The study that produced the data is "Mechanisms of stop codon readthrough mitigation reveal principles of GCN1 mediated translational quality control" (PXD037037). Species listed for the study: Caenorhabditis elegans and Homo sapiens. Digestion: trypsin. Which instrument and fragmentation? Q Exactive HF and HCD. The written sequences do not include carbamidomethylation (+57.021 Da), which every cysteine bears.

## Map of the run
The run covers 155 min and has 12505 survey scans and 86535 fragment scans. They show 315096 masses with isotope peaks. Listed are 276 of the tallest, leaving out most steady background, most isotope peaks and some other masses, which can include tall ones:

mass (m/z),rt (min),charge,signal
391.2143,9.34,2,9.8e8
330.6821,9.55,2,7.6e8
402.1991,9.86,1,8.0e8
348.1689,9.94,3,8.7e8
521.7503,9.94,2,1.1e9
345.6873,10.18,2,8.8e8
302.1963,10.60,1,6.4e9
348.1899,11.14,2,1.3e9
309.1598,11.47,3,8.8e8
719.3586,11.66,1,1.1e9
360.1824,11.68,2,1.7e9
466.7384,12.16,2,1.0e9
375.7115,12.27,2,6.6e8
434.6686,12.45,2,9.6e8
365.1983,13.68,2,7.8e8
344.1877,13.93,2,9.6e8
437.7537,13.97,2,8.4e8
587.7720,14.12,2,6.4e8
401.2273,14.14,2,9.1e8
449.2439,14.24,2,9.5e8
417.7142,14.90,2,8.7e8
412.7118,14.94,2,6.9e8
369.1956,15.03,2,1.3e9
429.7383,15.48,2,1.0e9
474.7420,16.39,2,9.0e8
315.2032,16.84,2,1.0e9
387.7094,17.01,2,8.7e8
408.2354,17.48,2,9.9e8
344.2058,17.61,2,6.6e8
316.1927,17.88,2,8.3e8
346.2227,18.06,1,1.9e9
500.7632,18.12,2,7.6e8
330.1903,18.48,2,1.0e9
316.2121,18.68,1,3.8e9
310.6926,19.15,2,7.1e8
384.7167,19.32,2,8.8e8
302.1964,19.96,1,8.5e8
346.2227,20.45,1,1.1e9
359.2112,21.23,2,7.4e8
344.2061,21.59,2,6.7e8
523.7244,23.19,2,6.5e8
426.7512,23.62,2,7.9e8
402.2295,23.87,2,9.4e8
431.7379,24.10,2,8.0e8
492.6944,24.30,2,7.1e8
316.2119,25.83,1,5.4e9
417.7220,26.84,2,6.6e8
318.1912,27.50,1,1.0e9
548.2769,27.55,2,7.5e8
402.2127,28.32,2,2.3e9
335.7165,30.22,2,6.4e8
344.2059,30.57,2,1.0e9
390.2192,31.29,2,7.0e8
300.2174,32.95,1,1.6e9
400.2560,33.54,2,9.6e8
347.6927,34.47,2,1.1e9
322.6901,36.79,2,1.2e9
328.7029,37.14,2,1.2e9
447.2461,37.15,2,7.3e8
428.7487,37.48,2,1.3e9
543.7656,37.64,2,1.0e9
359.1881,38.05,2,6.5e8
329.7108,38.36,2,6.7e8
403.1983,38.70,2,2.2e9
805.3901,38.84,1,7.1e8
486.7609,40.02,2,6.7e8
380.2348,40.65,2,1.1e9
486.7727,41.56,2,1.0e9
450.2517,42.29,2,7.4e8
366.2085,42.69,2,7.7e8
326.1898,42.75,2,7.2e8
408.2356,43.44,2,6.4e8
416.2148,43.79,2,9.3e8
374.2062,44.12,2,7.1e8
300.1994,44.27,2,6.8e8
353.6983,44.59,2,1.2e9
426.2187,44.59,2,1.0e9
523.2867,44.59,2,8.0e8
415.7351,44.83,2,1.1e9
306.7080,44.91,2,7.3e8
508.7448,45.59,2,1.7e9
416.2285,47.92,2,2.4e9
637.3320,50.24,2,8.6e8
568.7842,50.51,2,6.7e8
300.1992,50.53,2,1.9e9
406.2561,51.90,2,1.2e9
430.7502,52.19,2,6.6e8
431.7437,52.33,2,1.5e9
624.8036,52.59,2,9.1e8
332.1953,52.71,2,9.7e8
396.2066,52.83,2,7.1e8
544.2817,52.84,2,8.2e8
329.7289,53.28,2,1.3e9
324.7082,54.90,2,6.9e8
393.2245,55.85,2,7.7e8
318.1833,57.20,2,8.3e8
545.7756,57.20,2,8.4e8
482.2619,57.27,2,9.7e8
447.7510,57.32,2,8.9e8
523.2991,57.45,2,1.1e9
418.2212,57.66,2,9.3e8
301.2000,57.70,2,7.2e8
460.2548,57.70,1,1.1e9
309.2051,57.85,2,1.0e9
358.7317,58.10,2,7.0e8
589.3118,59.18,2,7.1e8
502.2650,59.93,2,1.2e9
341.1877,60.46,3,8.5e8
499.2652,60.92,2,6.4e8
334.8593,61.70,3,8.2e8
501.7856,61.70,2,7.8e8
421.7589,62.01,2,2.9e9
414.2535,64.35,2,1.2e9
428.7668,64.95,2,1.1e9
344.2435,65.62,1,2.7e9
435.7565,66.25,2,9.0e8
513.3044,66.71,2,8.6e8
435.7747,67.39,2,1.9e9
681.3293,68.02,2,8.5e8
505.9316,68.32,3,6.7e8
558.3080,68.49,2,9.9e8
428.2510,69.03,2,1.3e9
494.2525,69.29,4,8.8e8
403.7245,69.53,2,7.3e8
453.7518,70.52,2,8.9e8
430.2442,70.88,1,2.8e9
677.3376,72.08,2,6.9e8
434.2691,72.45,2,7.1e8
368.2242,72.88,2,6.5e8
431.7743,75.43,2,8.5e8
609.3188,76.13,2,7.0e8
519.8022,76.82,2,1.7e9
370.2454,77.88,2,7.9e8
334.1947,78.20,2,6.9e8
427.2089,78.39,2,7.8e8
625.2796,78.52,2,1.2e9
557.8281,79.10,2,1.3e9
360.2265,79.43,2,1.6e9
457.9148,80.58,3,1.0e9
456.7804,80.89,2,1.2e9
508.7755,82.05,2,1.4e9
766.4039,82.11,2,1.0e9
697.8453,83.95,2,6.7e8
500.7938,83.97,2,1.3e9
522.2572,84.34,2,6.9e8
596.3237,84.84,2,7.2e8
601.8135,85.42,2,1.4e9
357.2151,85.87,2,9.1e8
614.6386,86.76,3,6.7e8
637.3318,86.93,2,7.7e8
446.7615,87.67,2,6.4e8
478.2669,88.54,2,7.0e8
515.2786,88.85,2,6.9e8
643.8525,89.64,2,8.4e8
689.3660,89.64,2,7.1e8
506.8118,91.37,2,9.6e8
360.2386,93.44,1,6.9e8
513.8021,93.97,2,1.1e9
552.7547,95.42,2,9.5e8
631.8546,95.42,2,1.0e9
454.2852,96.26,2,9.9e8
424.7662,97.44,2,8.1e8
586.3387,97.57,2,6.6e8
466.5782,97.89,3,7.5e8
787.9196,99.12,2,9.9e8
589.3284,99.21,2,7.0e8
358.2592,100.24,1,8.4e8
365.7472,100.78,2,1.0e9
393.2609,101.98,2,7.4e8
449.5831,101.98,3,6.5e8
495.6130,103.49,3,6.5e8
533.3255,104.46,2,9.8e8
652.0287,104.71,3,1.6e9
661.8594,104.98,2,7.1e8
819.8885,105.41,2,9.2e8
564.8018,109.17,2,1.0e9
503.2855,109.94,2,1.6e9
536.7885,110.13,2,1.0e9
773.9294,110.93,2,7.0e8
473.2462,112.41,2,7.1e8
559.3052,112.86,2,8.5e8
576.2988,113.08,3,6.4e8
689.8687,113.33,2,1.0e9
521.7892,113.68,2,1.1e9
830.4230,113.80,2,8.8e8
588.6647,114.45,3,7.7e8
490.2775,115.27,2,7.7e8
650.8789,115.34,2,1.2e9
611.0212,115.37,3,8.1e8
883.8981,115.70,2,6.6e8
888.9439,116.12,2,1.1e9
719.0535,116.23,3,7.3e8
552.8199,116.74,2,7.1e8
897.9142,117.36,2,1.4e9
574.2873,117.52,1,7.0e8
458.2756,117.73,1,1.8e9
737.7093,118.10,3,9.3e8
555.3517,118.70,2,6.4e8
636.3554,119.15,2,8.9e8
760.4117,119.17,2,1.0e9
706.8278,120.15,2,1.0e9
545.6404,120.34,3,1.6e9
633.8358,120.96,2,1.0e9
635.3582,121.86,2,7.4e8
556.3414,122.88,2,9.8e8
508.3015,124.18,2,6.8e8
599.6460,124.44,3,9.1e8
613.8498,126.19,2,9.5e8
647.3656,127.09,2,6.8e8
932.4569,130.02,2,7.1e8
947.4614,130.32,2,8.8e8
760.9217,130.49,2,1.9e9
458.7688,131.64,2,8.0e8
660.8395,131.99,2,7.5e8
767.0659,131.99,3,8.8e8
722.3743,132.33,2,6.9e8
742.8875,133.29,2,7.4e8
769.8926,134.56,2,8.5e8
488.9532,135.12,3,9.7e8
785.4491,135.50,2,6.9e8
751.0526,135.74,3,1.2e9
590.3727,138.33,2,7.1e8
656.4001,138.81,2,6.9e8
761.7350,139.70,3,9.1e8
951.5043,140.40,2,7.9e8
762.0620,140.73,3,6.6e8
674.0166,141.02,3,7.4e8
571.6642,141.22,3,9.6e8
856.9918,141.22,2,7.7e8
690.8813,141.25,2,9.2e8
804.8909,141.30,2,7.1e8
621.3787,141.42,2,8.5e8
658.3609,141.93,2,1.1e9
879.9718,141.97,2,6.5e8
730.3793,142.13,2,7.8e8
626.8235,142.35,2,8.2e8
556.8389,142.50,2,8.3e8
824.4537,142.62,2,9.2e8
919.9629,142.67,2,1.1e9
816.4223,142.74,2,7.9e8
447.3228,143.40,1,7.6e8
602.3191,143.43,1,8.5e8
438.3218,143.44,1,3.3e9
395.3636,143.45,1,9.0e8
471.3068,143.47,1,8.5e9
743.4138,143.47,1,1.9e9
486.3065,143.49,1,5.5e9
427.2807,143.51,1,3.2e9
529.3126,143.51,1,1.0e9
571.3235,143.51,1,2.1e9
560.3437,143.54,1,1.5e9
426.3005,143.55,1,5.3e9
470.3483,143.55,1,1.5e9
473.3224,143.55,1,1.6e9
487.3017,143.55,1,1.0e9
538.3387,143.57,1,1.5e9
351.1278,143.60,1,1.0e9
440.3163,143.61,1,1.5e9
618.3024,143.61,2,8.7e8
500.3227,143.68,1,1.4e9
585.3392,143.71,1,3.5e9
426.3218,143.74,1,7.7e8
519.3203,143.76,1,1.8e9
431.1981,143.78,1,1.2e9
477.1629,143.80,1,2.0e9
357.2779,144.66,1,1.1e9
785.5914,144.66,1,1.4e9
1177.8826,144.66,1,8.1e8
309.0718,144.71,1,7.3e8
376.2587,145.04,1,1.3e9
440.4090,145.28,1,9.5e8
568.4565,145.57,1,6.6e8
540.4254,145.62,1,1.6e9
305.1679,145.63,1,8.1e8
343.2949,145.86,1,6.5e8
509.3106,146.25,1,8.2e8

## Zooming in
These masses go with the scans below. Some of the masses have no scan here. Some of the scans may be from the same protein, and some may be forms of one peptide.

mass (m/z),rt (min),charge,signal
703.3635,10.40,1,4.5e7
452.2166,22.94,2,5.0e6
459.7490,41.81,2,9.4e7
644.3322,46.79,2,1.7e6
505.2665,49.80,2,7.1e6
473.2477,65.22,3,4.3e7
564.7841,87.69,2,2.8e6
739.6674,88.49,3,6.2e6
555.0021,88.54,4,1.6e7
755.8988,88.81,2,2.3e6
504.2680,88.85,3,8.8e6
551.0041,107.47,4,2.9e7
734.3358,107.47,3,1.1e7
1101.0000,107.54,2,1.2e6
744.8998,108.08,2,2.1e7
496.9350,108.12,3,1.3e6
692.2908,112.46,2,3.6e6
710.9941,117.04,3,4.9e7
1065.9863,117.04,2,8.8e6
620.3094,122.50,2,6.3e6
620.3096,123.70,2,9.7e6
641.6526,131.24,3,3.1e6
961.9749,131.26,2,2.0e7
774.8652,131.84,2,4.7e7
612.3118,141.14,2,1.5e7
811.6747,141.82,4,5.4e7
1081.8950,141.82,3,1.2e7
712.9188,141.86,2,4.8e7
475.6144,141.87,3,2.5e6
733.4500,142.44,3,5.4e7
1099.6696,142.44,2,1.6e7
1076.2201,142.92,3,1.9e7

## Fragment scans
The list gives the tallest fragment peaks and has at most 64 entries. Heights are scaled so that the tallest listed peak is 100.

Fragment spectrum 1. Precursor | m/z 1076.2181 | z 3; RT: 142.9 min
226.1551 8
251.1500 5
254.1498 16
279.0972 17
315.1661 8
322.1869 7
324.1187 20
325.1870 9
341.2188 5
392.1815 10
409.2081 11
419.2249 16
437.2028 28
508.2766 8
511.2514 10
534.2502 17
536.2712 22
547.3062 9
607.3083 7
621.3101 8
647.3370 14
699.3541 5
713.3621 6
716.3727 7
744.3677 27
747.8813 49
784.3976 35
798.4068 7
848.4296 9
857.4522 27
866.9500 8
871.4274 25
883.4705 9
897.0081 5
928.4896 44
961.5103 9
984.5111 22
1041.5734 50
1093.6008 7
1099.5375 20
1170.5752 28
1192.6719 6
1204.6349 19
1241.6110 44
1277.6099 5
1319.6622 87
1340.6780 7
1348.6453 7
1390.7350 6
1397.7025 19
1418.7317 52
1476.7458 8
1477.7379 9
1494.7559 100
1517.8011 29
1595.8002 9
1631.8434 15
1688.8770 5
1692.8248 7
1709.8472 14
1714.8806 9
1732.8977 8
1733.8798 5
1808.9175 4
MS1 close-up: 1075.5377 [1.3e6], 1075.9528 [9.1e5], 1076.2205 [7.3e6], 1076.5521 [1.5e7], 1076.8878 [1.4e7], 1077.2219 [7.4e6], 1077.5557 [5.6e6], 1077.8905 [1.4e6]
Possible sequences: {"(pyro)-QDPLVAHLALYDVVNTPGVAADLSHIDSNAK": "99%"}
Source protein: Malate dehydrogenase, mitochondrial (mdh-2, O02640)
Fragment annotation:
419.22: y4
534.25: y5
647.34: y6
784.40: y7
871.43: y8
984.51: y9
1099.54: y10
1170.58: y11
1241.61: y12
621.31: y12++
1340.68: y13
1397.70: y14
699.35: y14++
1494.76: y15
747.88: y15++
1595.80: y16
798.41: y16++
1709.85: y17
1808.92: y18
324.12: b3
437.20: b4
536.27: b5
607.31: b6
744.37: b7
857.45: b8
928.49: b9
1041.57: b10
1204.63: b11
1319.66: b12
1418.73: b13
1517.80: b14
1631.84: b15
1732.90: b16
866.95: b16++
315.17: y3-NH3
1476.75: y15-H2O
1477.74: y15-NH3
1692.82: y17-NH3
1714.88: b16-H2O
409.21: a4
508.28: a5
716.37: a7
1390.74: a13
251.15: int(HL)
254.15: int(PGV)
279.10: int(YD)
322.19: int(AHL)
325.19: int(PGVA)
392.18: int(LYD)
511.25: int(PGVAAD)

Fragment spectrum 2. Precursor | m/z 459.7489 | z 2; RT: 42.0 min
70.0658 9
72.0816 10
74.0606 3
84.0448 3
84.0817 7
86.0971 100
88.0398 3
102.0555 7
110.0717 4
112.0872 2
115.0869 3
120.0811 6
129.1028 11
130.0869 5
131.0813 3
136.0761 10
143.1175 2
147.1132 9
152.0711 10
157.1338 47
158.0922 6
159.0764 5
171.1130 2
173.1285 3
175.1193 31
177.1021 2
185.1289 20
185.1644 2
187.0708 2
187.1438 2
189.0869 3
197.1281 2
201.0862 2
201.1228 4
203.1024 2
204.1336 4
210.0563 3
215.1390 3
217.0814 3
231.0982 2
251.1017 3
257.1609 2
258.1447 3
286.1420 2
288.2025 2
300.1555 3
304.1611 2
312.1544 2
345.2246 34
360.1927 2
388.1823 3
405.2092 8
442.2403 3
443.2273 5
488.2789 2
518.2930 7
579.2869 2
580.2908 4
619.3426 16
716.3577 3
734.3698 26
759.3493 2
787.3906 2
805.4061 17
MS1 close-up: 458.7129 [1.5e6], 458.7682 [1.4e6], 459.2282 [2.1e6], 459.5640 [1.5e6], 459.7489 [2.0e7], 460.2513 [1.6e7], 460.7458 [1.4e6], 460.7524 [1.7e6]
Possible sequences: {"LADTLTER": "99%"}
Source protein: glucuronosyltransferase (ugt-29, H2L0C9)
Fragment annotation:
175.12: y1
304.16: y2
405.21: y3
518.29: y4
619.34: y5
734.37: y6
805.41: y7
185.13: b2
300.16: b3
158.09: y1-NH3
388.18: y3-NH3
716.36: y6-H2O
787.39: y7-H2O
157.13: a2
159.08: int(AD-CO)
187.07: int(AD)
187.14: int(TL-CO)
189.09: int(DT-CO)
197.13: int(TL-H2O)
203.10: int(TE-CO)
215.14: int(TL)
217.08: int(DT)
231.10: int(TE)
74.06: T immonium
84.04: E-H2O immonium
86.10: L/I immonium
88.04: D immonium
102.06: E immonium
112.09: R-NH3 immonium

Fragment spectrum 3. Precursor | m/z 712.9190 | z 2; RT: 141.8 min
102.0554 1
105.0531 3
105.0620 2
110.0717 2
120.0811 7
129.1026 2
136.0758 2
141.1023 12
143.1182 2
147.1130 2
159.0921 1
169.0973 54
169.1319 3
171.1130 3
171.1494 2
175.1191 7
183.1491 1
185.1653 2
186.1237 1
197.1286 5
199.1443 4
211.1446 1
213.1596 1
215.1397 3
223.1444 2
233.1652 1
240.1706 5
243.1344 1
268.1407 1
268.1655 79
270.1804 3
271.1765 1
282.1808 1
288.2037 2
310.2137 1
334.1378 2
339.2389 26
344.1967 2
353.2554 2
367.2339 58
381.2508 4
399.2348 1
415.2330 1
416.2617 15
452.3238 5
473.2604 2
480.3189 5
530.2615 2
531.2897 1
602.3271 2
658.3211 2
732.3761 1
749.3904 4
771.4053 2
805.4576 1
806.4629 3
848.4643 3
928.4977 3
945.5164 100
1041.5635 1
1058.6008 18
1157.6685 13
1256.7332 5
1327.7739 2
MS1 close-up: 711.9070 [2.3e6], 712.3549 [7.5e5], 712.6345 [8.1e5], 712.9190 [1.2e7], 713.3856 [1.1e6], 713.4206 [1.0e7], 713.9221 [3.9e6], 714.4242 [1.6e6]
Possible sequences: {"PAVVIPVFADQIR": "99%"}
Source protein: glucuronosyltransferase (ugt-29, H2L0C9)
Fragment annotation:
175.12: y1
288.20: y2
416.26: y3
531.29: y4
602.33: y5
749.39: y6
848.46: y7
945.52: y8
473.26: y8++
1058.60: y9
1157.67: y10
1256.73: y11
1327.77: y12
169.10: b2
268.17: b3
367.23: b4
480.32: b5
271.18: y2-NH3
399.23: y3-NH3
928.50: y8-NH3
141.10: a2
240.17: a3
339.24: a4
452.32: a5
143.12: int(AV-CO)
169.13: int(PV-CO)
171.11: int(AV)
171.15: int(VV-CO)
183.15: int(IP-CO)
185.17: int(VI-CO)
197.13: int(PV)
199.14: int(VV)
211.14: int(IP)
213.16: int(VI)
270.18: int(AVV)
310.21: int(VIP)
334.14: int(FAD)
344.20: int(PVF)
415.23: int(PVFA)
530.26: int(PVFAD)
658.32: int(PVFADQ)
120.08: F immonium

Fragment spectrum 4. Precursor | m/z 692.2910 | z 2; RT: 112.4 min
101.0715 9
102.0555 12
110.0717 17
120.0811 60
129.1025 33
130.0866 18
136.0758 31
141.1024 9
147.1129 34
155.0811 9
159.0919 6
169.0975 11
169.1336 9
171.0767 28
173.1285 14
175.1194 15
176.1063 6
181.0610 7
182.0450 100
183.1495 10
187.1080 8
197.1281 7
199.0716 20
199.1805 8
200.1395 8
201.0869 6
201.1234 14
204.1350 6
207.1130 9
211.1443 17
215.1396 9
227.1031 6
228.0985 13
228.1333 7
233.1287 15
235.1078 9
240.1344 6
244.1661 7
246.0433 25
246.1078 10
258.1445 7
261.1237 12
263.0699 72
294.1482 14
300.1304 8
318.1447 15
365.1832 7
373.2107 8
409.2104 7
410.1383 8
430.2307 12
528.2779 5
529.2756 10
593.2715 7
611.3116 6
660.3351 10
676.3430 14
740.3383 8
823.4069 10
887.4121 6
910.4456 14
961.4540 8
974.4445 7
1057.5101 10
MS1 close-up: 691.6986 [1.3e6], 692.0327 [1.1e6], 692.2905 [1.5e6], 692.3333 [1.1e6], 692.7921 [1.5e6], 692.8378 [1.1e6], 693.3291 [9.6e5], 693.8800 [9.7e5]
Possible sequences: {"DM(ox)FSFFNNAM(ox)K": "99%"}
Source protein: glucuronosyltransferase (ugt-29, H2L0C9)
Fragment annotation:
147.11: y1
294.15: y2
365.18: y3
593.27: y5
740.34: y6
887.41: y7
974.44: y8
263.07: b2
410.14: b3
129.10: y1-H2O
130.09: y1-NH3
529.28: y5-CH4SO
676.34: y6-CH4SO
823.41: y7-CH4SO
910.45: y8-CH4SO
1057.51: y9-CH4SO
199.07: b2-CH4SO
300.13: int(NNA)
120.08: F immonium

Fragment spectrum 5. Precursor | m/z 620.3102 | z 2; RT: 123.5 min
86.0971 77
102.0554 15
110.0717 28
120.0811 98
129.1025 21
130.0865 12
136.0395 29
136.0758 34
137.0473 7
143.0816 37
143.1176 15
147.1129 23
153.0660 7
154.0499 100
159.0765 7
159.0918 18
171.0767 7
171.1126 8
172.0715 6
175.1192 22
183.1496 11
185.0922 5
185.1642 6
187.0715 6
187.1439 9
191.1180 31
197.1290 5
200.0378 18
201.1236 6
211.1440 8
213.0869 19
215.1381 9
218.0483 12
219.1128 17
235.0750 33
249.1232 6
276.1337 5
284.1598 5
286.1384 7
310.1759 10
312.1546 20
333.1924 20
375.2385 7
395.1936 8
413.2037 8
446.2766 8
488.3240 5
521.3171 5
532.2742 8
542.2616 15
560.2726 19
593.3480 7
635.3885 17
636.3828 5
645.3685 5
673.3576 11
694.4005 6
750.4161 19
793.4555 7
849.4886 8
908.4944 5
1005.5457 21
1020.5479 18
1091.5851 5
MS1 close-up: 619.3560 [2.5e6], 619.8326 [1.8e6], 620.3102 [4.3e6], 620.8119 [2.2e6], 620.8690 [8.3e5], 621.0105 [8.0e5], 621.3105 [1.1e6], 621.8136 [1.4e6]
Possible sequences: {"SM(ox)PDVTFIWK": "99%"}
Source protein: glucuronosyltransferase (ugt-29, H2L0C9)
Fragment annotation:
147.11: y1
333.19: y2
446.28: y3
593.35: y4
694.40: y5
793.46: y6
908.49: y7
1005.55: y8
235.08: b2
129.10: y1-H2O
130.09: y1-NH3
171.08: b2-CH4SO
312.15: int(PDV)
413.20: int(PDVT)
560.27: int(PDVTF)
673.36: int(PDVTFI)
86.10: L/I immonium
120.08: F immonium
159.09: W immonium

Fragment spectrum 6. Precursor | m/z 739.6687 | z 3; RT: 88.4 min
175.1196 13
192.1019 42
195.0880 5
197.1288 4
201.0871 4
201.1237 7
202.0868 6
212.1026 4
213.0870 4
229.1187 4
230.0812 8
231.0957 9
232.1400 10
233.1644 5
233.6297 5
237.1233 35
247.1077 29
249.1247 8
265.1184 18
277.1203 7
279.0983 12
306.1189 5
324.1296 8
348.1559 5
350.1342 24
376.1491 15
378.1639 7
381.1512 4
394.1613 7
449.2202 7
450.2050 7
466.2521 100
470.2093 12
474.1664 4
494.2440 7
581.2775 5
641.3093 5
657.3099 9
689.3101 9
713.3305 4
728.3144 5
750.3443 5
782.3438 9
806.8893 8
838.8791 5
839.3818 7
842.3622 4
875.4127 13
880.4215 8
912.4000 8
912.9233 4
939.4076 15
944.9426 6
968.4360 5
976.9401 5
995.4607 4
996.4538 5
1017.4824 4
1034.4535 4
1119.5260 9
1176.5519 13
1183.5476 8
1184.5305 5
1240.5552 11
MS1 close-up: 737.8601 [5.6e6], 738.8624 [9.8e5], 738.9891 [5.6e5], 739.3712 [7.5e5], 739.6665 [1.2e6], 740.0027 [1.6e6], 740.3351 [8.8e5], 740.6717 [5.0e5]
Possible sequences: {"YTEFLGEHGPFPNM(ox)DPHGR": "99%"}
Source protein: glucuronosyltransferase (ugt-29, H2L0C9)
Fragment annotation:
175.12: y1
232.14: y2
466.25: y4
233.63: y4++
581.28: y5
728.31: y6
842.36: y7
939.41: y8
470.21: y8++
1183.55: y10
1240.56: y11
689.31: y12++
782.34: y14++
838.88: y15++
976.94: y17++
265.12: b2
394.16: b3
1034.45: b9
449.22: y4-NH3
875.41: y8-CH4SO
1119.53: y10-CH4SO
1176.55: y11-CH4SO
657.31: y12-CH4SO++
750.34: y14-CH4SO++
806.89: y15-CH4SO++
944.94: y17-CH4SO++
968.44: y17-NH3++
247.11: b2-H2O
376.15: b3-H2O
237.12: a2
195.09: int(HG)
212.10: int(PN)
213.09: int(DP)
231.10: int(TE)
249.12: int(EF-CO)
277.12: int(EF)
306.12: int(GEH-H2O)
324.13: int(GEH)
378.16: int(TEF)
381.15: int(GEHG)
474.17: int(PNM(ox)D)
839.38: y15++ isotope

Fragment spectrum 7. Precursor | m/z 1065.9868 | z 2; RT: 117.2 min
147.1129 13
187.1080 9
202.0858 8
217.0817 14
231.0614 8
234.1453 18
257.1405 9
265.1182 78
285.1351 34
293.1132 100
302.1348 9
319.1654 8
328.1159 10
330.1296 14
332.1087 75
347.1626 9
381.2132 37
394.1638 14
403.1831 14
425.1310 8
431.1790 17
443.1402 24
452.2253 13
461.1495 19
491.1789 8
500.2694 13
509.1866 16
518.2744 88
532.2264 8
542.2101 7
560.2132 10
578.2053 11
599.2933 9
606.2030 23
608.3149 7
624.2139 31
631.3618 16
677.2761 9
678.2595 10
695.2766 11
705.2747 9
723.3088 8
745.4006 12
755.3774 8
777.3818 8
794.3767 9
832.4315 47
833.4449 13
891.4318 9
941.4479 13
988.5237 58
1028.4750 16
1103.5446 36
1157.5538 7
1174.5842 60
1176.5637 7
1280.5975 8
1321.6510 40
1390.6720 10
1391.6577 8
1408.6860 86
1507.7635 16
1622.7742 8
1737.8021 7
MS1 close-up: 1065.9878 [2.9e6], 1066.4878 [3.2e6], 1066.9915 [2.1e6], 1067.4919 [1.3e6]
Possible sequences: {"YETDDVSFADGVSNIHFSK": "99%"}
Source protein: glucuronosyltransferase (ugt-29, H2L0C9)
Fragment annotation:
147.11: y1
234.15: y2
381.21: y3
518.27: y4
631.36: y5
745.40: y6
832.43: y7
988.52: y9
1103.54: y10
1174.58: y11
1321.65: y12
1408.69: y13
1507.76: y14
1622.77: y15
1737.80: y16
293.11: b2
394.16: b3
509.19: b4
624.21: b5
500.27: y4-H2O
1157.55: y11-NH3
1390.67: y13-H2O
1391.66: y13-NH3
491.18: b4-H2O
606.20: b5-H2O
705.27: b6-H2O
265.12: a2
187.11: int(VS)
217.08: int(TD)
231.06: int(DD)
257.14: int(HF-CO)
285.14: int(HF)
302.13: int(DVS)
330.13: int(DDV)
332.11: int(TDD)
431.18: int(TDDV)
452.23: int(SNIH)
461.15: int(ETDD)

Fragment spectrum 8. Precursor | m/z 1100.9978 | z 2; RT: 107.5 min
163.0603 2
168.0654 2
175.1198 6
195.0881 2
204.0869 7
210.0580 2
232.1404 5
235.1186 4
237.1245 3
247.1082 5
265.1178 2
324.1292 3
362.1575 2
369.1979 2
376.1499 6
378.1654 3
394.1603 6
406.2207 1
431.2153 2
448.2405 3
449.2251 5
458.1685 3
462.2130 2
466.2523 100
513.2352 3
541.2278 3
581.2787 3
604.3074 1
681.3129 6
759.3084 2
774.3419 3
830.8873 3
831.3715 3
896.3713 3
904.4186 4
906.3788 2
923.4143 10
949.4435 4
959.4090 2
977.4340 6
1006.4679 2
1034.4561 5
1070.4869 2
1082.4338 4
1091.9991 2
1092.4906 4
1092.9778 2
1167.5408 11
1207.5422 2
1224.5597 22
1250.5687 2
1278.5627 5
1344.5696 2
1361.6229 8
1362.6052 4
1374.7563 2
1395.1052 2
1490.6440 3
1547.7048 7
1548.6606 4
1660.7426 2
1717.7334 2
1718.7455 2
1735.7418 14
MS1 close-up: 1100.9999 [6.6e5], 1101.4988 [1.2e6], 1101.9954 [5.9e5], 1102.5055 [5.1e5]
Relative to scan 6, the neutral mass is about 16.00 Da lighter. Recurring here: that scan's b2, b3, b9, y1, y2, y4 and y5. Moved by the same mass, divided by the ion's charge: that scan's y8 to 923.41, y10 to 1167.54, y11 to 1224.56, y12++ to 681.31, y14++ to 774.34.
Possible sequences: {"YTEFLGEHGPFPNMDPHGR": "99%"}
Source protein: glucuronosyltransferase (ugt-29, H2L0C9)
Fragment annotation:
175.12: y1
232.14: y2
369.20: y3
466.25: y4
581.28: y5
923.41: y8
1070.49: y9
1167.54: y10
1224.56: y11
1361.62: y12
681.31: y12++
1490.64: y13
774.34: y14++
1660.74: y15
830.89: y15++
904.42: y16++
265.12: b2
394.16: b3
541.23: b4
977.43: b8
1034.46: b9
1278.56: b11
1735.74: b15
448.24: y4-H2O
449.23: y4-NH3
906.38: y8-NH3
1207.54: y11-NH3
247.11: b2-H2O
376.15: b3-H2O
1717.73: b15-H2O
237.12: a2
513.24: a4
949.44: a8
1006.47: a9
1092.00: parent-H2O++
1092.49: parent-NH3++
195.09: int(HG)
235.12: int(PH)
324.13: int(GEH)
378.17: int(TEF)
458.17: int(PNMD)
1718.75: b15-H2O isotope

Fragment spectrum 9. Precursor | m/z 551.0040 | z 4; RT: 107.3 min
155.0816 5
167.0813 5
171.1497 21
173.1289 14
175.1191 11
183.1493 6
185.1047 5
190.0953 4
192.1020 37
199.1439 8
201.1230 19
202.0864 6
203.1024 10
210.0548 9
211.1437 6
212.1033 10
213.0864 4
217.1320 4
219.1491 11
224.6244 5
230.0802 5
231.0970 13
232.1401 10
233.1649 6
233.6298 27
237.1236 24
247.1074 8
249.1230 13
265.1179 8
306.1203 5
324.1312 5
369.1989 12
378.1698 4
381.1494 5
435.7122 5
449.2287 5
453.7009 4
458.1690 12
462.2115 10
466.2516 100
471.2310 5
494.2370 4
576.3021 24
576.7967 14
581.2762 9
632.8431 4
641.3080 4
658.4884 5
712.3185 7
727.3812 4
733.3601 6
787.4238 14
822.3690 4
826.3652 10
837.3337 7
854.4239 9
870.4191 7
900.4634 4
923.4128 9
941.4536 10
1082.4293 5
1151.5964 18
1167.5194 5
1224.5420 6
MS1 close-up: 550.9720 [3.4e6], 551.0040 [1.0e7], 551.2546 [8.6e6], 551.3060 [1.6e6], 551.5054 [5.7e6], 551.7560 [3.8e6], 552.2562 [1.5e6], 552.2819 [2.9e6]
Same neutral mass as scan 8, in a different charge state and at about the same time. Recurring here: that scan's b2, y1, y2, y3, y4, y5, y8 and y11.
Possible sequences: {"YTEFLGEHGPFPNMDPHGR": "99%"}
Source protein: glucuronosyltransferase (ugt-29, H2L0C9)
Fragment annotation:
175.12: y1
232.14: y2
369.20: y3
185.10: y3++
466.25: y4
233.63: y4++
581.28: y5
712.32: y6
826.37: y7
923.41: y8
462.21: y8++
1224.54: y11
265.12: b2
449.23: y4-NH3
453.70: y8-NH3++
247.11: b2-H2O
822.37: b7-H2O
237.12: a2
155.08: int(GP)
203.10: int(TE-CO)
212.10: int(PN)
213.09: int(DP)
231.10: int(TE)
306.12: int(GEH-H2O)
324.13: int(GEH)
381.15: int(GEHG)
458.17: int(PNMD)

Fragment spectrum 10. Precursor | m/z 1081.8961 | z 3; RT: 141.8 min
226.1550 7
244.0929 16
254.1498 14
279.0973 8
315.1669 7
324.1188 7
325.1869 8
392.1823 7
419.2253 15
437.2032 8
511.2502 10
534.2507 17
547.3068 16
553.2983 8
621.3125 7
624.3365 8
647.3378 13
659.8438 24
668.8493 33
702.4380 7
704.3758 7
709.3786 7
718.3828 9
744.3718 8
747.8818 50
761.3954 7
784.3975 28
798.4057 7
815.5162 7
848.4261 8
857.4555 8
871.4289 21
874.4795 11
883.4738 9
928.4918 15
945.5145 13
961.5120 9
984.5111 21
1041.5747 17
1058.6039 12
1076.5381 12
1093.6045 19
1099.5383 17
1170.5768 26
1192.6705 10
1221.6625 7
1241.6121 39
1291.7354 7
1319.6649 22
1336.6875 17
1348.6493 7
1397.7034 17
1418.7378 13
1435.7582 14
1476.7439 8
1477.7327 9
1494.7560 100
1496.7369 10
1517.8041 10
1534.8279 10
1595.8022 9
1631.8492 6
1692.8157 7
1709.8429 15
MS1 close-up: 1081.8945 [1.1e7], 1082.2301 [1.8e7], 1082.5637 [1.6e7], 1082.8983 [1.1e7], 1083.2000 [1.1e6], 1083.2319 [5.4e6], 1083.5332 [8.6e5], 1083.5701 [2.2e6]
Against scan 1, the neutral mass is about 17.03 Da heavier. The peaks in common include scan 1's y12, y12++, y14, y15, y15++, y16, y16++ and y17. Shifted by that mass: that scan's b5 to 553.30, b6 to 624.34, b7 to 761.40, b8 to 874.48, b9 to 945.51.
Possible sequences: {"QDPLVAHLALYDVVNTPGVAADLSHIDSNAK": "99%"}
Source protein: Malate dehydrogenase, mitochondrial (mdh-2, O02640)
Fragment annotation:
419.23: y4
534.25: y5
647.34: y6
784.40: y7
871.43: y8
984.51: y9
1099.54: y10
1170.58: y11
1241.61: y12
621.31: y12++
1397.70: y14
1494.76: y15
747.88: y15++
1595.80: y16
798.41: y16++
1709.84: y17
244.09: b2
553.30: b5
624.34: b6
761.40: b7
874.48: b8
945.51: b9
1058.60: b10
1221.66: b11
1336.69: b12
668.85: b12++
1435.76: b13
718.38: b13++
1534.83: b14
315.17: y3-NH3
1476.74: y15-H2O
1477.73: y15-NH3
1692.82: y17-NH3
324.12: b3-NH3
437.20: b4-NH3
744.37: b7-NH3
857.46: b8-NH3
928.49: b9-NH3
1041.57: b10-NH3
1319.66: b12-NH3
659.84: b12-H2O++
1418.74: b13-NH3
709.38: b13-H2O++
1517.80: b14-NH3
1631.85: b15-NH3
254.15: int(PGV)
279.10: int(YD)
325.19: int(PGVA)
392.18: int(LYD)
511.25: int(PGVAAD)

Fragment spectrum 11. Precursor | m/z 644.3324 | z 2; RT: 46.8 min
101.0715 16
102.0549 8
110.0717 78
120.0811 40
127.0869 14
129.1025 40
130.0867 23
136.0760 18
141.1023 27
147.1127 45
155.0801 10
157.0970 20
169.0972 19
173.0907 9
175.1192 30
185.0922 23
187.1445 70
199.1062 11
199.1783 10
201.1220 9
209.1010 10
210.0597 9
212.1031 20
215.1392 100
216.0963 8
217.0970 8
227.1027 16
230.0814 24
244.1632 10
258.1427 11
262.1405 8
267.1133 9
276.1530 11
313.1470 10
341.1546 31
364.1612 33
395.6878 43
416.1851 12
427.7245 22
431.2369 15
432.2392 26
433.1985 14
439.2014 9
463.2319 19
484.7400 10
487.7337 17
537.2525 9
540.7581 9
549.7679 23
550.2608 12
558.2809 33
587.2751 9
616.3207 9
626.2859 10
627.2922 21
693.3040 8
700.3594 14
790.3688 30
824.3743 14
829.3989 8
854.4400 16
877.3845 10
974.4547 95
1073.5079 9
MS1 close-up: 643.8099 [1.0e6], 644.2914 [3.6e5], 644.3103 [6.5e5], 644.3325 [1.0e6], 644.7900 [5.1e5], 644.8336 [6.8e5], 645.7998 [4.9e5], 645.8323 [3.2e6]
Possible sequences: {"TIVPSPSSQSER": "99%"}
Source protein: Phosphoprotein (C05C12.5, Q17648)
Fragment annotation:
175.12: y1
693.30: y6
790.37: y7
395.69: y7++
877.38: y8
439.20: y8++
974.45: y9
487.73: y9++
1073.51: y10
215.14: b2
187.14: a2
101.07: Q immonium
102.05: E immonium

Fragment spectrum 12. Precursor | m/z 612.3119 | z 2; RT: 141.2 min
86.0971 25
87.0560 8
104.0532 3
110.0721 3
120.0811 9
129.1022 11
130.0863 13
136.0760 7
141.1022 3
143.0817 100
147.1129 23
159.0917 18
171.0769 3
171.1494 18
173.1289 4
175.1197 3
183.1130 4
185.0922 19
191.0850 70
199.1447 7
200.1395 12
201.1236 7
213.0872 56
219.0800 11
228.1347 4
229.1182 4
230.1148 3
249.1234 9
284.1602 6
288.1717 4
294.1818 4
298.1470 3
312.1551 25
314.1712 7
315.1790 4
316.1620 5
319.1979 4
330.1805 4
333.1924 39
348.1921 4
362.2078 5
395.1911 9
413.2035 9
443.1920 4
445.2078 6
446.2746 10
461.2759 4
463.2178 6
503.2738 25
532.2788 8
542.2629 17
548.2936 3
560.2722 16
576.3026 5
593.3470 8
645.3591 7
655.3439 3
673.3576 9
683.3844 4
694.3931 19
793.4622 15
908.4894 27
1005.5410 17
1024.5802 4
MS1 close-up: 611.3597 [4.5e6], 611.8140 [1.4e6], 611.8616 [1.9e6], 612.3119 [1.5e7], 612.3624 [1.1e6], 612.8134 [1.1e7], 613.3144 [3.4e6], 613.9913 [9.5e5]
Relative to scan 5, this peptide measures about 16.00 Da lighter. The peaks in common include scan 5's y1, y2, y3, y4, y5, y6, y7 and y8. Moved by the same mass: scan 5's b2 to 219.08.
Possible sequences: {"SMPDVTFIWK": "99%"}
Source protein: glucuronosyltransferase (ugt-29, H2L0C9)
Fragment annotation:
147.11: y1
333.19: y2
446.27: y3
593.35: y4
694.39: y5
793.46: y6
908.49: y7
1005.54: y8
503.27: y8++
219.08: b2
129.10: y1-H2O
130.09: y1-NH3
316.16: y2-NH3
191.09: a2
173.13: int(VT-CO)
183.11: int(VT-H2O)
185.09: int(PD-CO)
201.12: int(VT)
213.09: int(PD)
249.12: int(TF)
312.16: int(PDV)
330.18: int(VTF-H2O)
348.19: int(VTF)
362.21: int(TFI)
413.20: int(PDVT)
461.28: int(VTFI)
463.22: int(DVTF)
560.27: int(PDVTF)
673.36: int(PDVTFI)
86.10: L/I immonium
104.05: M immonium
120.08: F immonium
159.09: W immonium

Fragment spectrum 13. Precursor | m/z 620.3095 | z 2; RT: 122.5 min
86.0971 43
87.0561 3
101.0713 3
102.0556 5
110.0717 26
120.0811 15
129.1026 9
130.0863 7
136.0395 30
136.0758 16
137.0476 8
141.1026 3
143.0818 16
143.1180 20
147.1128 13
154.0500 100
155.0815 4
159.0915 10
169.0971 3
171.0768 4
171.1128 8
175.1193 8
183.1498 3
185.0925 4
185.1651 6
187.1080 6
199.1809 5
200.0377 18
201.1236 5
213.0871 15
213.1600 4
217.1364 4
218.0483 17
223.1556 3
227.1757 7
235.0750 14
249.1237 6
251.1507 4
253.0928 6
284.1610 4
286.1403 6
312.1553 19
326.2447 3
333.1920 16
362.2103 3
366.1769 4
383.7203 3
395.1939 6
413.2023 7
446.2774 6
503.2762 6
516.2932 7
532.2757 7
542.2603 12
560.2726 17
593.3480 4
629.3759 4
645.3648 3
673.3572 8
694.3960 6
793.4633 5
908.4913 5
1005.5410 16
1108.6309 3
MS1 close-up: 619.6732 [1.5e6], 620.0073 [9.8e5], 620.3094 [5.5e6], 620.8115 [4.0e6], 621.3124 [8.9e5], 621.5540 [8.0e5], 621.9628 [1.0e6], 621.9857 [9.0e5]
Same precursor as scan 5. Recurring here: scan 5's y1, y2, y3, y4, y5, y6, y7 and y8.
Possible sequences: {"SM(ox)PDVTFIWK": "99%"}
Source protein: glucuronosyltransferase (ugt-29, H2L0C9)
Fragment annotation:
147.11: y1
333.19: y2
446.28: y3
593.35: y4
694.40: y5
793.46: y6
908.49: y7
1005.54: y8
503.28: y8++
235.08: b2
129.10: y1-H2O
130.09: y1-NH3
171.08: b2-CH4SO
312.16: int(PDV)
362.21: int(TFI)
413.20: int(PDVT)
560.27: int(PDVTF)
673.36: int(PDVTFI)
86.10: L/I immonium
120.08: F immonium
159.09: W immonium

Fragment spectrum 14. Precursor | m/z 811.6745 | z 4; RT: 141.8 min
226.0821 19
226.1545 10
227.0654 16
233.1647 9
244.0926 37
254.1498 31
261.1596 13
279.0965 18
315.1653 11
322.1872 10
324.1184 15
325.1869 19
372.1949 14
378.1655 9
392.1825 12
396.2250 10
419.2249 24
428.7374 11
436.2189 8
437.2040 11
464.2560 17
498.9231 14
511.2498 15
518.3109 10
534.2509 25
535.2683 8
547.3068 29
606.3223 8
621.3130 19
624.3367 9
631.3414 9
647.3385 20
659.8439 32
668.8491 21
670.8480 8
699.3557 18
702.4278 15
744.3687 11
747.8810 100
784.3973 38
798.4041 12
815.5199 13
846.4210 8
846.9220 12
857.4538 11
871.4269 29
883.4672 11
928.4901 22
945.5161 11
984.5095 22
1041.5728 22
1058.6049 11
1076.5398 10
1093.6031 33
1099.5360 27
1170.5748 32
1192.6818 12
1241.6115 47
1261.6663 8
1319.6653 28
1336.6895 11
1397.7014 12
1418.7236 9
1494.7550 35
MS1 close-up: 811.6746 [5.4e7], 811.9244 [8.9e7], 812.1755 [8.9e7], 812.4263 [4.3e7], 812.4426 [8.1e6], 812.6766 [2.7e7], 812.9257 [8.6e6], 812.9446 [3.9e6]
The same neutral mass as scan 10, in a different charge state and at about the same time. Shared peaks include that scan's y10, y11, y12, y12++, y14, y15, y15++ and y16++.
Possible sequences: {"QDPLVAHLALYDVVNTPGVAADLSHIDSNAK": "99%"}
Source protein: Malate dehydrogenase, mitochondrial (mdh-2, O02640)
Fragment annotation:
419.22: y4
534.25: y5
647.34: y6
784.40: y7
871.43: y8
436.22: y8++
984.51: y9
1099.54: y10
1170.57: y11
1241.61: y12
621.31: y12++
670.85: y13++
1397.70: y14
699.36: y14++
1494.76: y15
747.88: y15++
498.92: y15+++
798.40: y16++
244.09: b2
624.34: b6
945.52: b9
1058.60: b10
1336.69: b12
668.85: b12++
315.17: y3-NH3
846.42: y17-H2O++
226.08: b2-H2O
227.07: b2-NH3
324.12: b3-NH3
437.20: b4-NH3
606.32: b6-H2O
744.37: b7-NH3
372.19: b7-H2O++
857.45: b8-NH3
428.74: b8-H2O++
928.49: b9-NH3
464.26: b9-H2O++
1041.57: b10-NH3
1319.67: b12-NH3
659.84: b12-H2O++
1418.72: b13-NH3
254.15: int(PGV)
279.10: int(YD)
322.19: int(AHL)
325.19: int(PGVA)
378.17: int(YDV)
392.18: int(LYD)
396.23: int(PGVAA)
511.25: int(PGVAAD)
518.31: int(PLVAH)
846.92: y17-H2O++ isotope

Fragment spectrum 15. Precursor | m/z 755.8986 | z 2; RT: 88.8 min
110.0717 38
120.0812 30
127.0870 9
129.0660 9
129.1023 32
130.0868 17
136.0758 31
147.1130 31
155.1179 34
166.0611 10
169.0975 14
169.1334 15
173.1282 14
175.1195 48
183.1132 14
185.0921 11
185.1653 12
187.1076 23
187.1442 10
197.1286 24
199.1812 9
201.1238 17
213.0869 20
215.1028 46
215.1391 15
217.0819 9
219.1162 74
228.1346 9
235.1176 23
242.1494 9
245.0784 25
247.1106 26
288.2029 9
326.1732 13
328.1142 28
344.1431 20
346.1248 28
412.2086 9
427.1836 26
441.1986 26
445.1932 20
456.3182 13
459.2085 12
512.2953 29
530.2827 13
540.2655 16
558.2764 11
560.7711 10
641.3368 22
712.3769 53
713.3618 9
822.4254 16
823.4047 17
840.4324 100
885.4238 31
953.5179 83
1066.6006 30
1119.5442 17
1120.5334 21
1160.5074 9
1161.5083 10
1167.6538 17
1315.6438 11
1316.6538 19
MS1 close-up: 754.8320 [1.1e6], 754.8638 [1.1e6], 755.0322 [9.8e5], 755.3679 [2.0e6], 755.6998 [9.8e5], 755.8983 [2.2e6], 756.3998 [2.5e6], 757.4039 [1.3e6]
Possible sequences: {"VDETLIQAESHLR": "99%"}
Source protein: Phosphoprotein (C05C12.5, Q17648)
Fragment annotation:
175.12: y1
288.20: y2
512.30: y4
641.34: y5
712.38: y6
840.43: y7
953.52: y8
1066.60: y9
1167.65: y10
215.10: b2
344.14: b3
445.19: b4
558.28: b5
822.43: y7-H2O
823.40: y7-NH3
412.21: y7-NH3++
427.18: b4-H2O
540.27: b5-H2O
187.11: a2
530.28: a5
187.14: int(TL-CO)
197.13: int(TL-H2O)
215.14: int(TL)
217.08: int(ES)
242.15: int(IQ)
245.08: int(DE)
328.11: int(DET-H2O)
346.12: int(DET)
459.21: int(DETL)
110.07: H immonium

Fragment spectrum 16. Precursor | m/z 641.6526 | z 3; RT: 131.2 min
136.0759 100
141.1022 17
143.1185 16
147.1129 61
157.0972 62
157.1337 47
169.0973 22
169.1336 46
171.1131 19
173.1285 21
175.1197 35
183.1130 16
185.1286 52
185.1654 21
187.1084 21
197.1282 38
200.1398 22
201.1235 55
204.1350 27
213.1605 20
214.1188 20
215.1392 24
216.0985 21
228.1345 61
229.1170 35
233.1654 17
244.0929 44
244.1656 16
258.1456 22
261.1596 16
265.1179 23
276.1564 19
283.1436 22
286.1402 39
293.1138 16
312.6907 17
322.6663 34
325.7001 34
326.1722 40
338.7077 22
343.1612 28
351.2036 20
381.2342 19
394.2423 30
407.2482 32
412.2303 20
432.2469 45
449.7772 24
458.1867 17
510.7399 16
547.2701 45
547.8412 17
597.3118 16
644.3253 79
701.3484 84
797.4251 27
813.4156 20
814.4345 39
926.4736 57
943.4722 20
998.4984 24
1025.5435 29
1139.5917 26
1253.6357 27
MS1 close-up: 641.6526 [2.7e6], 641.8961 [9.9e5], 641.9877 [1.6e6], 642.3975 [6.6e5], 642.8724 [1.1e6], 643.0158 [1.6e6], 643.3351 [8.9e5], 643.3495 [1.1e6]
Possible sequences: {"GVEYFSTPVELGPN(deam)GVEK": "99%"}
Source protein: Malate dehydrogenase, mitochondrial (mdh-2, O02640)
Fragment annotation:
147.11: y1
276.16: y2
432.25: y4
547.27: y5
644.33: y6
322.67: y6++
701.35: y7
814.43: y8
943.47: y9
1139.59: y11
157.10: b2
286.14: b3
258.15: a3
326.17: int(PVE)
136.08: Y immonium

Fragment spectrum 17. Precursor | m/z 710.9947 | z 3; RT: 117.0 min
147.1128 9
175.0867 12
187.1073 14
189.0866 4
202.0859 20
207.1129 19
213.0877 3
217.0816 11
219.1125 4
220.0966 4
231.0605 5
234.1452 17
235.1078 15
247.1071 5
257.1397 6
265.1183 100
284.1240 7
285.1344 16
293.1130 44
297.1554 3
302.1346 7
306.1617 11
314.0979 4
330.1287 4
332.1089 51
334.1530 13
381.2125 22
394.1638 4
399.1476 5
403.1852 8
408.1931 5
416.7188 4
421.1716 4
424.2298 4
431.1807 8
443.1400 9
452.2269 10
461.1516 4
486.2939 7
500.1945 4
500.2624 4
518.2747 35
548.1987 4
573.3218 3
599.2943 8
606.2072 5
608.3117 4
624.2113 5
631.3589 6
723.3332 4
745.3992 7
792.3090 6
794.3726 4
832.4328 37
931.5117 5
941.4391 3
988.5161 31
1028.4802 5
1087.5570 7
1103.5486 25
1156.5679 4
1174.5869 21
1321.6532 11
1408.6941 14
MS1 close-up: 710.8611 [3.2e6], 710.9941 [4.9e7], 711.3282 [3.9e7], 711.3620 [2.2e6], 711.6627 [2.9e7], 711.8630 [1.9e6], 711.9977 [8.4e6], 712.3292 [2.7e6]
The same neutral mass as scan 7, at another charge and at about the same time. Shared peaks include scan 7's y5, y6, y7, y9, y10, y11, y12 and y13.
Possible sequences: {"YETDDVSFADGVSNIHFSK": "99%"}
Source protein: glucuronosyltransferase (ugt-29, H2L0C9)
Fragment annotation:
147.11: y1
234.15: y2
381.21: y3
518.27: y4
631.36: y5
745.40: y6
832.43: y7
416.72: y7++
988.52: y9
1103.55: y10
1174.59: y11
1321.65: y12
1408.69: y13
293.11: b2
394.16: b3
624.21: b5
500.26: y4-H2O
1156.57: y11-H2O
606.21: b5-H2O
792.31: b7-H2O
265.12: a2
187.11: int(VS)
189.09: int(TD-CO)
207.11: int(SF-CO)
217.08: int(TD)
219.11: int(FA)
231.06: int(DD)
235.11: int(SF)
257.14: int(HF-CO)
284.12: int(DVS-H2O)
285.13: int(HF)
302.13: int(DVS)
314.10: int(TDD-H2O)
330.13: int(DDV)
332.11: int(TDD)
421.17: int(SFAD)
431.18: int(TDDV)
452.23: int(SNIH)
461.15: int(ETDD)

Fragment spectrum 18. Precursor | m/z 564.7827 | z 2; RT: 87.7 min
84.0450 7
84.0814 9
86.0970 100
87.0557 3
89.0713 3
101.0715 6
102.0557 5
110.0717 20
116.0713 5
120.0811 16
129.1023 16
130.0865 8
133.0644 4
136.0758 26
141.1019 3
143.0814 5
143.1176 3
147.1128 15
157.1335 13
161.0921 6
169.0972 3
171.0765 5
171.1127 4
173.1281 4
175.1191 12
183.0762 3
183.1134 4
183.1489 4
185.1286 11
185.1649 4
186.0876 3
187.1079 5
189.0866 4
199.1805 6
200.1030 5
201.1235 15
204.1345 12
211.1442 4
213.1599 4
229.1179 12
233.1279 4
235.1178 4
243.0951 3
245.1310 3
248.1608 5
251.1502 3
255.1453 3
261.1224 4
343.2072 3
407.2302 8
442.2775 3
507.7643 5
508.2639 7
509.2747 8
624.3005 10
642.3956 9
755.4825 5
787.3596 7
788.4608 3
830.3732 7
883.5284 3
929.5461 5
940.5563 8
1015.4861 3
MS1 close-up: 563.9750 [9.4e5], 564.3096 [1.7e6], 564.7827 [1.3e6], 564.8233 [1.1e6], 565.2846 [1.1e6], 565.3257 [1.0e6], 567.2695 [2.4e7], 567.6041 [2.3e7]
Possible sequences: {"IDIYN(deam)GGFTK": "99%"}
Source protein: CUB-like domain-containing protein (CELE_ZK1037.6, O45988)
Fragment annotation:
147.11: y1
248.16: y2
509.27: y5
624.30: y6
787.36: y7
1015.49: y9
229.12: b2
129.10: y1-H2O
130.09: y1-NH3
201.12: a2
84.08: K-NH3 immonium
86.10: L/I immonium
120.08: F immonium
136.08: Y immonium

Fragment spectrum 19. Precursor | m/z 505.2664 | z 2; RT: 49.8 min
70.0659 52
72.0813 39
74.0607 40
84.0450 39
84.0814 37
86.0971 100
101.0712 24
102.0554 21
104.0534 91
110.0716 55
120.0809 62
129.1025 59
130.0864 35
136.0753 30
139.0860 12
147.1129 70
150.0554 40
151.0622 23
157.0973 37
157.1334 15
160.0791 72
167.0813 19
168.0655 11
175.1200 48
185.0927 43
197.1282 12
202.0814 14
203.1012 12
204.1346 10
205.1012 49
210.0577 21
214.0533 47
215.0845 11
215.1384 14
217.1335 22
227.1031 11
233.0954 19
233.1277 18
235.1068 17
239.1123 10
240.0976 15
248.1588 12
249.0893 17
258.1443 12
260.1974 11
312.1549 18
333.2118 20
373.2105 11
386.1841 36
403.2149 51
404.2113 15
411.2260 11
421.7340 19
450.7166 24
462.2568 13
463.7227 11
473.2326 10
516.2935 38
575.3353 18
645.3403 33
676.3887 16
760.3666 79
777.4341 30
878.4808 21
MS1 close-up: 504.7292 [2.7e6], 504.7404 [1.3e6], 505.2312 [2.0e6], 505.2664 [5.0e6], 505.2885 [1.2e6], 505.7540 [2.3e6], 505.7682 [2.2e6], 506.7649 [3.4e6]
Possible sequences: {"MTTTLESVK": "99%"}
Source protein: ATPase asna-1 (asna-1, P30632)
Fragment annotation:
147.11: y1
333.21: y3
462.26: y4
575.34: y5
676.39: y6
777.43: y7
878.48: y8
233.10: b2
129.10: y1-H2O
130.09: y1-NH3
215.08: b2-H2O
205.10: a2
72.08: V immonium
74.06: T immonium
84.05: E-H2O immonium
84.08: K-NH3 immonium
86.10: L/I immonium
102.06: E immonium
104.05: M immonium

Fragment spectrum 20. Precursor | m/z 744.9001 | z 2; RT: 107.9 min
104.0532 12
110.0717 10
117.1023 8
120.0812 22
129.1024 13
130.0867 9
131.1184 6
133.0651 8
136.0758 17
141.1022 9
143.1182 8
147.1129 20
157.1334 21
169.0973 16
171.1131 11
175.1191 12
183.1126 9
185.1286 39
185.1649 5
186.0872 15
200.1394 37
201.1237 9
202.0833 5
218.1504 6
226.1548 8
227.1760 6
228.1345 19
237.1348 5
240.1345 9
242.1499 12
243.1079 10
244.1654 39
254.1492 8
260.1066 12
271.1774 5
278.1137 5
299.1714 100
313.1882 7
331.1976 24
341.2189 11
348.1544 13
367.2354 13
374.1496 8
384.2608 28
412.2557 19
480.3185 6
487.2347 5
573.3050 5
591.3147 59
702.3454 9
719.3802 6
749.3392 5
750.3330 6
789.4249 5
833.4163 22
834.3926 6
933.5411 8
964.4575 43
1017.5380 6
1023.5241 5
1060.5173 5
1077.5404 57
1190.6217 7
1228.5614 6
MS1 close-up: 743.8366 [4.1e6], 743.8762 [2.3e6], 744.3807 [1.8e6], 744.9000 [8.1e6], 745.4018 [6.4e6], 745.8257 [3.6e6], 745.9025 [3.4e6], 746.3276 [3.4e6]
Possible sequences: {"LANILMNQPYSPK": "99%"}
Source protein: glucuronosyltransferase (ugt-29, H2L0C9)
Fragment annotation:
147.11: y1
244.17: y2
331.20: y3
591.31: y5
833.42: y7
964.46: y8
1077.54: y9
1190.62: y10
185.13: b2
299.17: b3
412.26: b4
129.10: y1-H2O
130.09: y1-NH3
226.15: y2-H2O
313.19: y3-H2O
573.31: y5-H2O
702.35: y6-NH3
1060.52: y9-NH3
157.13: a2
271.18: a3
384.26: a4
186.09: int(AN)
200.14: int(NI-CO)
227.18: int(IL)
228.13: int(NI)
243.11: int(NQ)
341.22: int(NIL)
348.15: int(PYS)
374.15: int(MNQ)
487.23: int(LMNQ)
104.05: M immonium
136.08: Y immonium

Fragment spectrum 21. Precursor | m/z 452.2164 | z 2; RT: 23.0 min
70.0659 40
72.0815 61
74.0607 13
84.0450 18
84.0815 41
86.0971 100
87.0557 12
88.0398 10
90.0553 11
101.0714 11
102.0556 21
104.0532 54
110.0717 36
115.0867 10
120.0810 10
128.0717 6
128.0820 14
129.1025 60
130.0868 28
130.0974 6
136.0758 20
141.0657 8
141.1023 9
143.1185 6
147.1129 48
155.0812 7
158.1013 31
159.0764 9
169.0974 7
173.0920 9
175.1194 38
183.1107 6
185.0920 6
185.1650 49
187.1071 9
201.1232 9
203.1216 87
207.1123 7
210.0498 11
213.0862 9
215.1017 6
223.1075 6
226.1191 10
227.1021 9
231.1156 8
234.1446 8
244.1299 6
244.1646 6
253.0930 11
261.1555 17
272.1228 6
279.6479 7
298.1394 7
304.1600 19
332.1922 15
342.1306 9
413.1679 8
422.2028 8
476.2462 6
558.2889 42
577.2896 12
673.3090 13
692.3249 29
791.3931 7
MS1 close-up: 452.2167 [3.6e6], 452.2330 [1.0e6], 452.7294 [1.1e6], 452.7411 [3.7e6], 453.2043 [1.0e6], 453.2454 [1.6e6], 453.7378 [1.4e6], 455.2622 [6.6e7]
Possible sequences: {"MVDPEANK": "98%"}
Source protein: ATPase asna-1 (asna-1, P30632)
Fragment annotation:
147.11: y1
261.16: y2
332.19: y3
558.29: y5
279.65: y5++
673.31: y6
231.12: b2
129.10: y1-H2O
130.09: y1-NH3
244.13: y2-NH3
203.12: a2
298.14: int(PEA)
342.13: int(DPE)
413.17: int(DPEA)
70.07: P immonium
72.08: V immonium
84.05: E-H2O immonium
84.08: K-NH3 immonium
87.06: N immonium
88.04: D immonium
102.06: E immonium
104.05: M immonium

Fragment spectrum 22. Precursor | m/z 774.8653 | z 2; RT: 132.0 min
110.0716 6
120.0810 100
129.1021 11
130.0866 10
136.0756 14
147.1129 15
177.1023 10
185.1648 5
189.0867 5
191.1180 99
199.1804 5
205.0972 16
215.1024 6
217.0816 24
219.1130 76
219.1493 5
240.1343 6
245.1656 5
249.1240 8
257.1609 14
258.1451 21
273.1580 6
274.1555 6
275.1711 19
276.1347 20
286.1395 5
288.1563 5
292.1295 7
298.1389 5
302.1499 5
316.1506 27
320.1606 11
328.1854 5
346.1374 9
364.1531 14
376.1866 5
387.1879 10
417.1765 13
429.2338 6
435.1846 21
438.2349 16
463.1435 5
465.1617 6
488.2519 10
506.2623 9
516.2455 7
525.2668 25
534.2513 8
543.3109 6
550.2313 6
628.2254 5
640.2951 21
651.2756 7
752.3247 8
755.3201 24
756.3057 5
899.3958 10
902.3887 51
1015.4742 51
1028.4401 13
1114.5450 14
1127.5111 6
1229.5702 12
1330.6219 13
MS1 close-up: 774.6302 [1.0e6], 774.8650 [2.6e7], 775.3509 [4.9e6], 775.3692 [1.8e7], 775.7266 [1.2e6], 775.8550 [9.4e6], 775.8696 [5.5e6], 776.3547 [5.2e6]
Possible sequences: {"AFTDVLFDDSYQK": "99%"}
Source protein: glucuronosyltransferase (ugt-29, H2L0C9)
Fragment annotation:
147.11: y1
275.17: y2
438.23: y3
525.27: y4
640.30: y5
755.32: y6
902.39: y7
1015.47: y8
1114.55: y9
1229.57: y10
1330.62: y11
219.11: b2
320.16: b3
435.18: b4
534.25: b5
129.10: y1-H2O
130.09: y1-NH3
257.16: y2-H2O
258.15: y2-NH3
302.15: b3-H2O
417.18: b4-H2O
516.25: b5-H2O
191.12: a2
506.26: a5
189.09: int(TD-CO)
215.10: int(DV)
217.08: int(TD)
249.12: int(FT)
292.13: int(YQ)
298.14: int(TDV-H2O)
316.15: int(TDV)
328.19: int(DVL)
346.14: int(FTD-H2O)
364.15: int(FTD)
376.19: int(LFD)
429.23: int(TDVL)
465.16: int(FDDS)
120.08: F immonium
136.08: Y immonium

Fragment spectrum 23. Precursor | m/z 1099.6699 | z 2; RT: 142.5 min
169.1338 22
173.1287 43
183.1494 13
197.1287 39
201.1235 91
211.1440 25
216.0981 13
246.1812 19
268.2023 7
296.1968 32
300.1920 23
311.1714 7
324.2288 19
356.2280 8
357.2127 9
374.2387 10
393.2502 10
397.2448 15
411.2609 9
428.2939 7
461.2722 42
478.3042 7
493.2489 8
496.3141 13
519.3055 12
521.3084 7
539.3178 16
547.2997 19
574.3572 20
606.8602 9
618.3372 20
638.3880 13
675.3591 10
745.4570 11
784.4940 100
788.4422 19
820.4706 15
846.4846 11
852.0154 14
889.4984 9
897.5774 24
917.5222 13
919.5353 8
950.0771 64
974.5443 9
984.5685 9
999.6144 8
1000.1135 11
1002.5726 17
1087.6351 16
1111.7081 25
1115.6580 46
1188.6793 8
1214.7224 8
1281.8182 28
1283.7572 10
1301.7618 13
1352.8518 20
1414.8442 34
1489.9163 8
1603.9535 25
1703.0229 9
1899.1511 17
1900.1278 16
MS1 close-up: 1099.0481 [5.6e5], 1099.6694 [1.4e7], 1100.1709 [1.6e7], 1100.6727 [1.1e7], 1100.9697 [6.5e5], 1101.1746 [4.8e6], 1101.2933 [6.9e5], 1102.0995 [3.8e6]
Possible sequences: {"TVVPVVGGHAGITIIPLLSQVK": "99%"}
Source protein: Malate dehydrogenase, mitochondrial (mdh-2, O02640)
Fragment annotation:
246.18: y2
374.24: y3
461.27: y4
574.36: y5
784.49: y7
897.58: y8
1111.71: y10
1281.82: y12
1352.85: y13
1489.92: y14
745.46: y14++
1603.95: y16
1703.02: y17
852.02: y17++
1899.15: y19
950.08: y19++
999.61: y20++
201.12: b2
300.19: b3
397.24: b4
496.31: b5
846.48: b9
917.52: b10
974.54: b11
1087.64: b12
1188.68: b13
1301.76: b14
1414.84: b15
356.23: y3-H2O
357.21: y3-NH3
478.30: b5-H2O
1283.76: b14-H2O
173.13: a2
169.13: int(VP-CO)
183.15: int(IP-CO)
197.13: int(VP)
211.14: int(IP)
216.10: int(SQ)
296.20: int(VVP)
324.23: int(IIP)
411.26: int(PLLS)
539.32: int(PLLSQ)
547.30: int(PVVGGH)
638.39: int(PLLSQV)
1000.11: y20++ isotope

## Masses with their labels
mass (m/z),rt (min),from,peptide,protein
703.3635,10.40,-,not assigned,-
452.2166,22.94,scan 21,MVDPEANK,asna-1
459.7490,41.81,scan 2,LADTLTER,ugt-29
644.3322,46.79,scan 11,TIVPSPSSQSER,C05C12.5
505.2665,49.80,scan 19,MTTTLESVK,asna-1
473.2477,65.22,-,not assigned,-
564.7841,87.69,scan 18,IDIYN(deam)GGFTK,CUB-like domain-containing protein (O45988)
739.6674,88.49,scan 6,YTEFLGEHGPFPNM(ox)DPHGR,ugt-29
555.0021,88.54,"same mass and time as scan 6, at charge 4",YTEFLGEHGPFPNM(ox)DPHGR,ugt-29
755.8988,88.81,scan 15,VDETLIQAESHLR,C05C12.5
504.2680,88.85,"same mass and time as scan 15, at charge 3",VDETLIQAESHLR,C05C12.5
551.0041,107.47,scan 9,YTEFLGEHGPFPNMDPHGR,ugt-29
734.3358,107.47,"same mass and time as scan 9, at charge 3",YTEFLGEHGPFPNMDPHGR,ugt-29
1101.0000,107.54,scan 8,YTEFLGEHGPFPNMDPHGR,ugt-29
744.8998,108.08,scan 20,LANILMNQPYSPK,ugt-29
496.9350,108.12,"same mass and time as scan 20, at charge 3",LANILMNQPYSPK,ugt-29
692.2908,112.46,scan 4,DM(ox)FSFFNNAM(ox)K,ugt-29
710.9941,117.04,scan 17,YETDDVSFADGVSNIHFSK,ugt-29
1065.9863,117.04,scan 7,YETDDVSFADGVSNIHFSK,ugt-29
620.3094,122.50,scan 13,SM(ox)PDVTFIWK,ugt-29
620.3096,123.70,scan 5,SM(ox)PDVTFIWK,ugt-29
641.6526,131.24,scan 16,GVEYFSTPVELGPN(deam)GVEK,mdh-2
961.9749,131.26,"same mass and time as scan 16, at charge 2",GVEYFSTPVELGPN(deam)GVEK,mdh-2
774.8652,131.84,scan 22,AFTDVLFDDSYQK,ugt-29
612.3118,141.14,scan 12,SMPDVTFIWK,ugt-29
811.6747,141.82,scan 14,QDPLVAHLALYDVVNTPGVAADLSHIDSNAK,mdh-2
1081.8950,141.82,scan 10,QDPLVAHLALYDVVNTPGVAADLSHIDSNAK,mdh-2
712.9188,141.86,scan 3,PAVVIPVFADQIR,ugt-29
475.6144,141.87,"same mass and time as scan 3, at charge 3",PAVVIPVFADQIR,ugt-29
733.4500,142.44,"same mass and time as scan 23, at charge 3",TVVPVVGGHAGITIIPLLSQVK,mdh-2
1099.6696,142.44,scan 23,TVVPVVGGHAGITIIPLLSQVK,mdh-2
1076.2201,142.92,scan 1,(pyro)-QDPLVAHLALYDVVNTPGVAADLSHIDSNAK,mdh-2

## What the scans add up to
- Scans 1, 10, 14, 16 and 23: 3 peptides of Malate dehydrogenase, mitochondrial (mdh-2, O02640). These scans cover residues 50-80, 196-217 and 288-305 of its 341 residues.
- Scans 2, 3, 4, 5, 6, 7, 8, 9, 12, 13, 17, 20 and 22: 8 peptides of glucuronosyltransferase (ugt-29, H2L0C9). These scans cover residues 38-45, 111-121, 331-359, 393-405, 433-445, 450-462 and 468-486 of its 536 residues.
- Scans 11 and 15: 2 peptides of Phosphoprotein (C05C12.5, Q17648). These scans cover residues 18-30 and 49-60 of its 149 residues.
- Scans 19 and 21: 2 peptides of ATPase asna-1 (asna-1, P30632). These scans cover residues 214-222 and 334-341 of its 342 residues.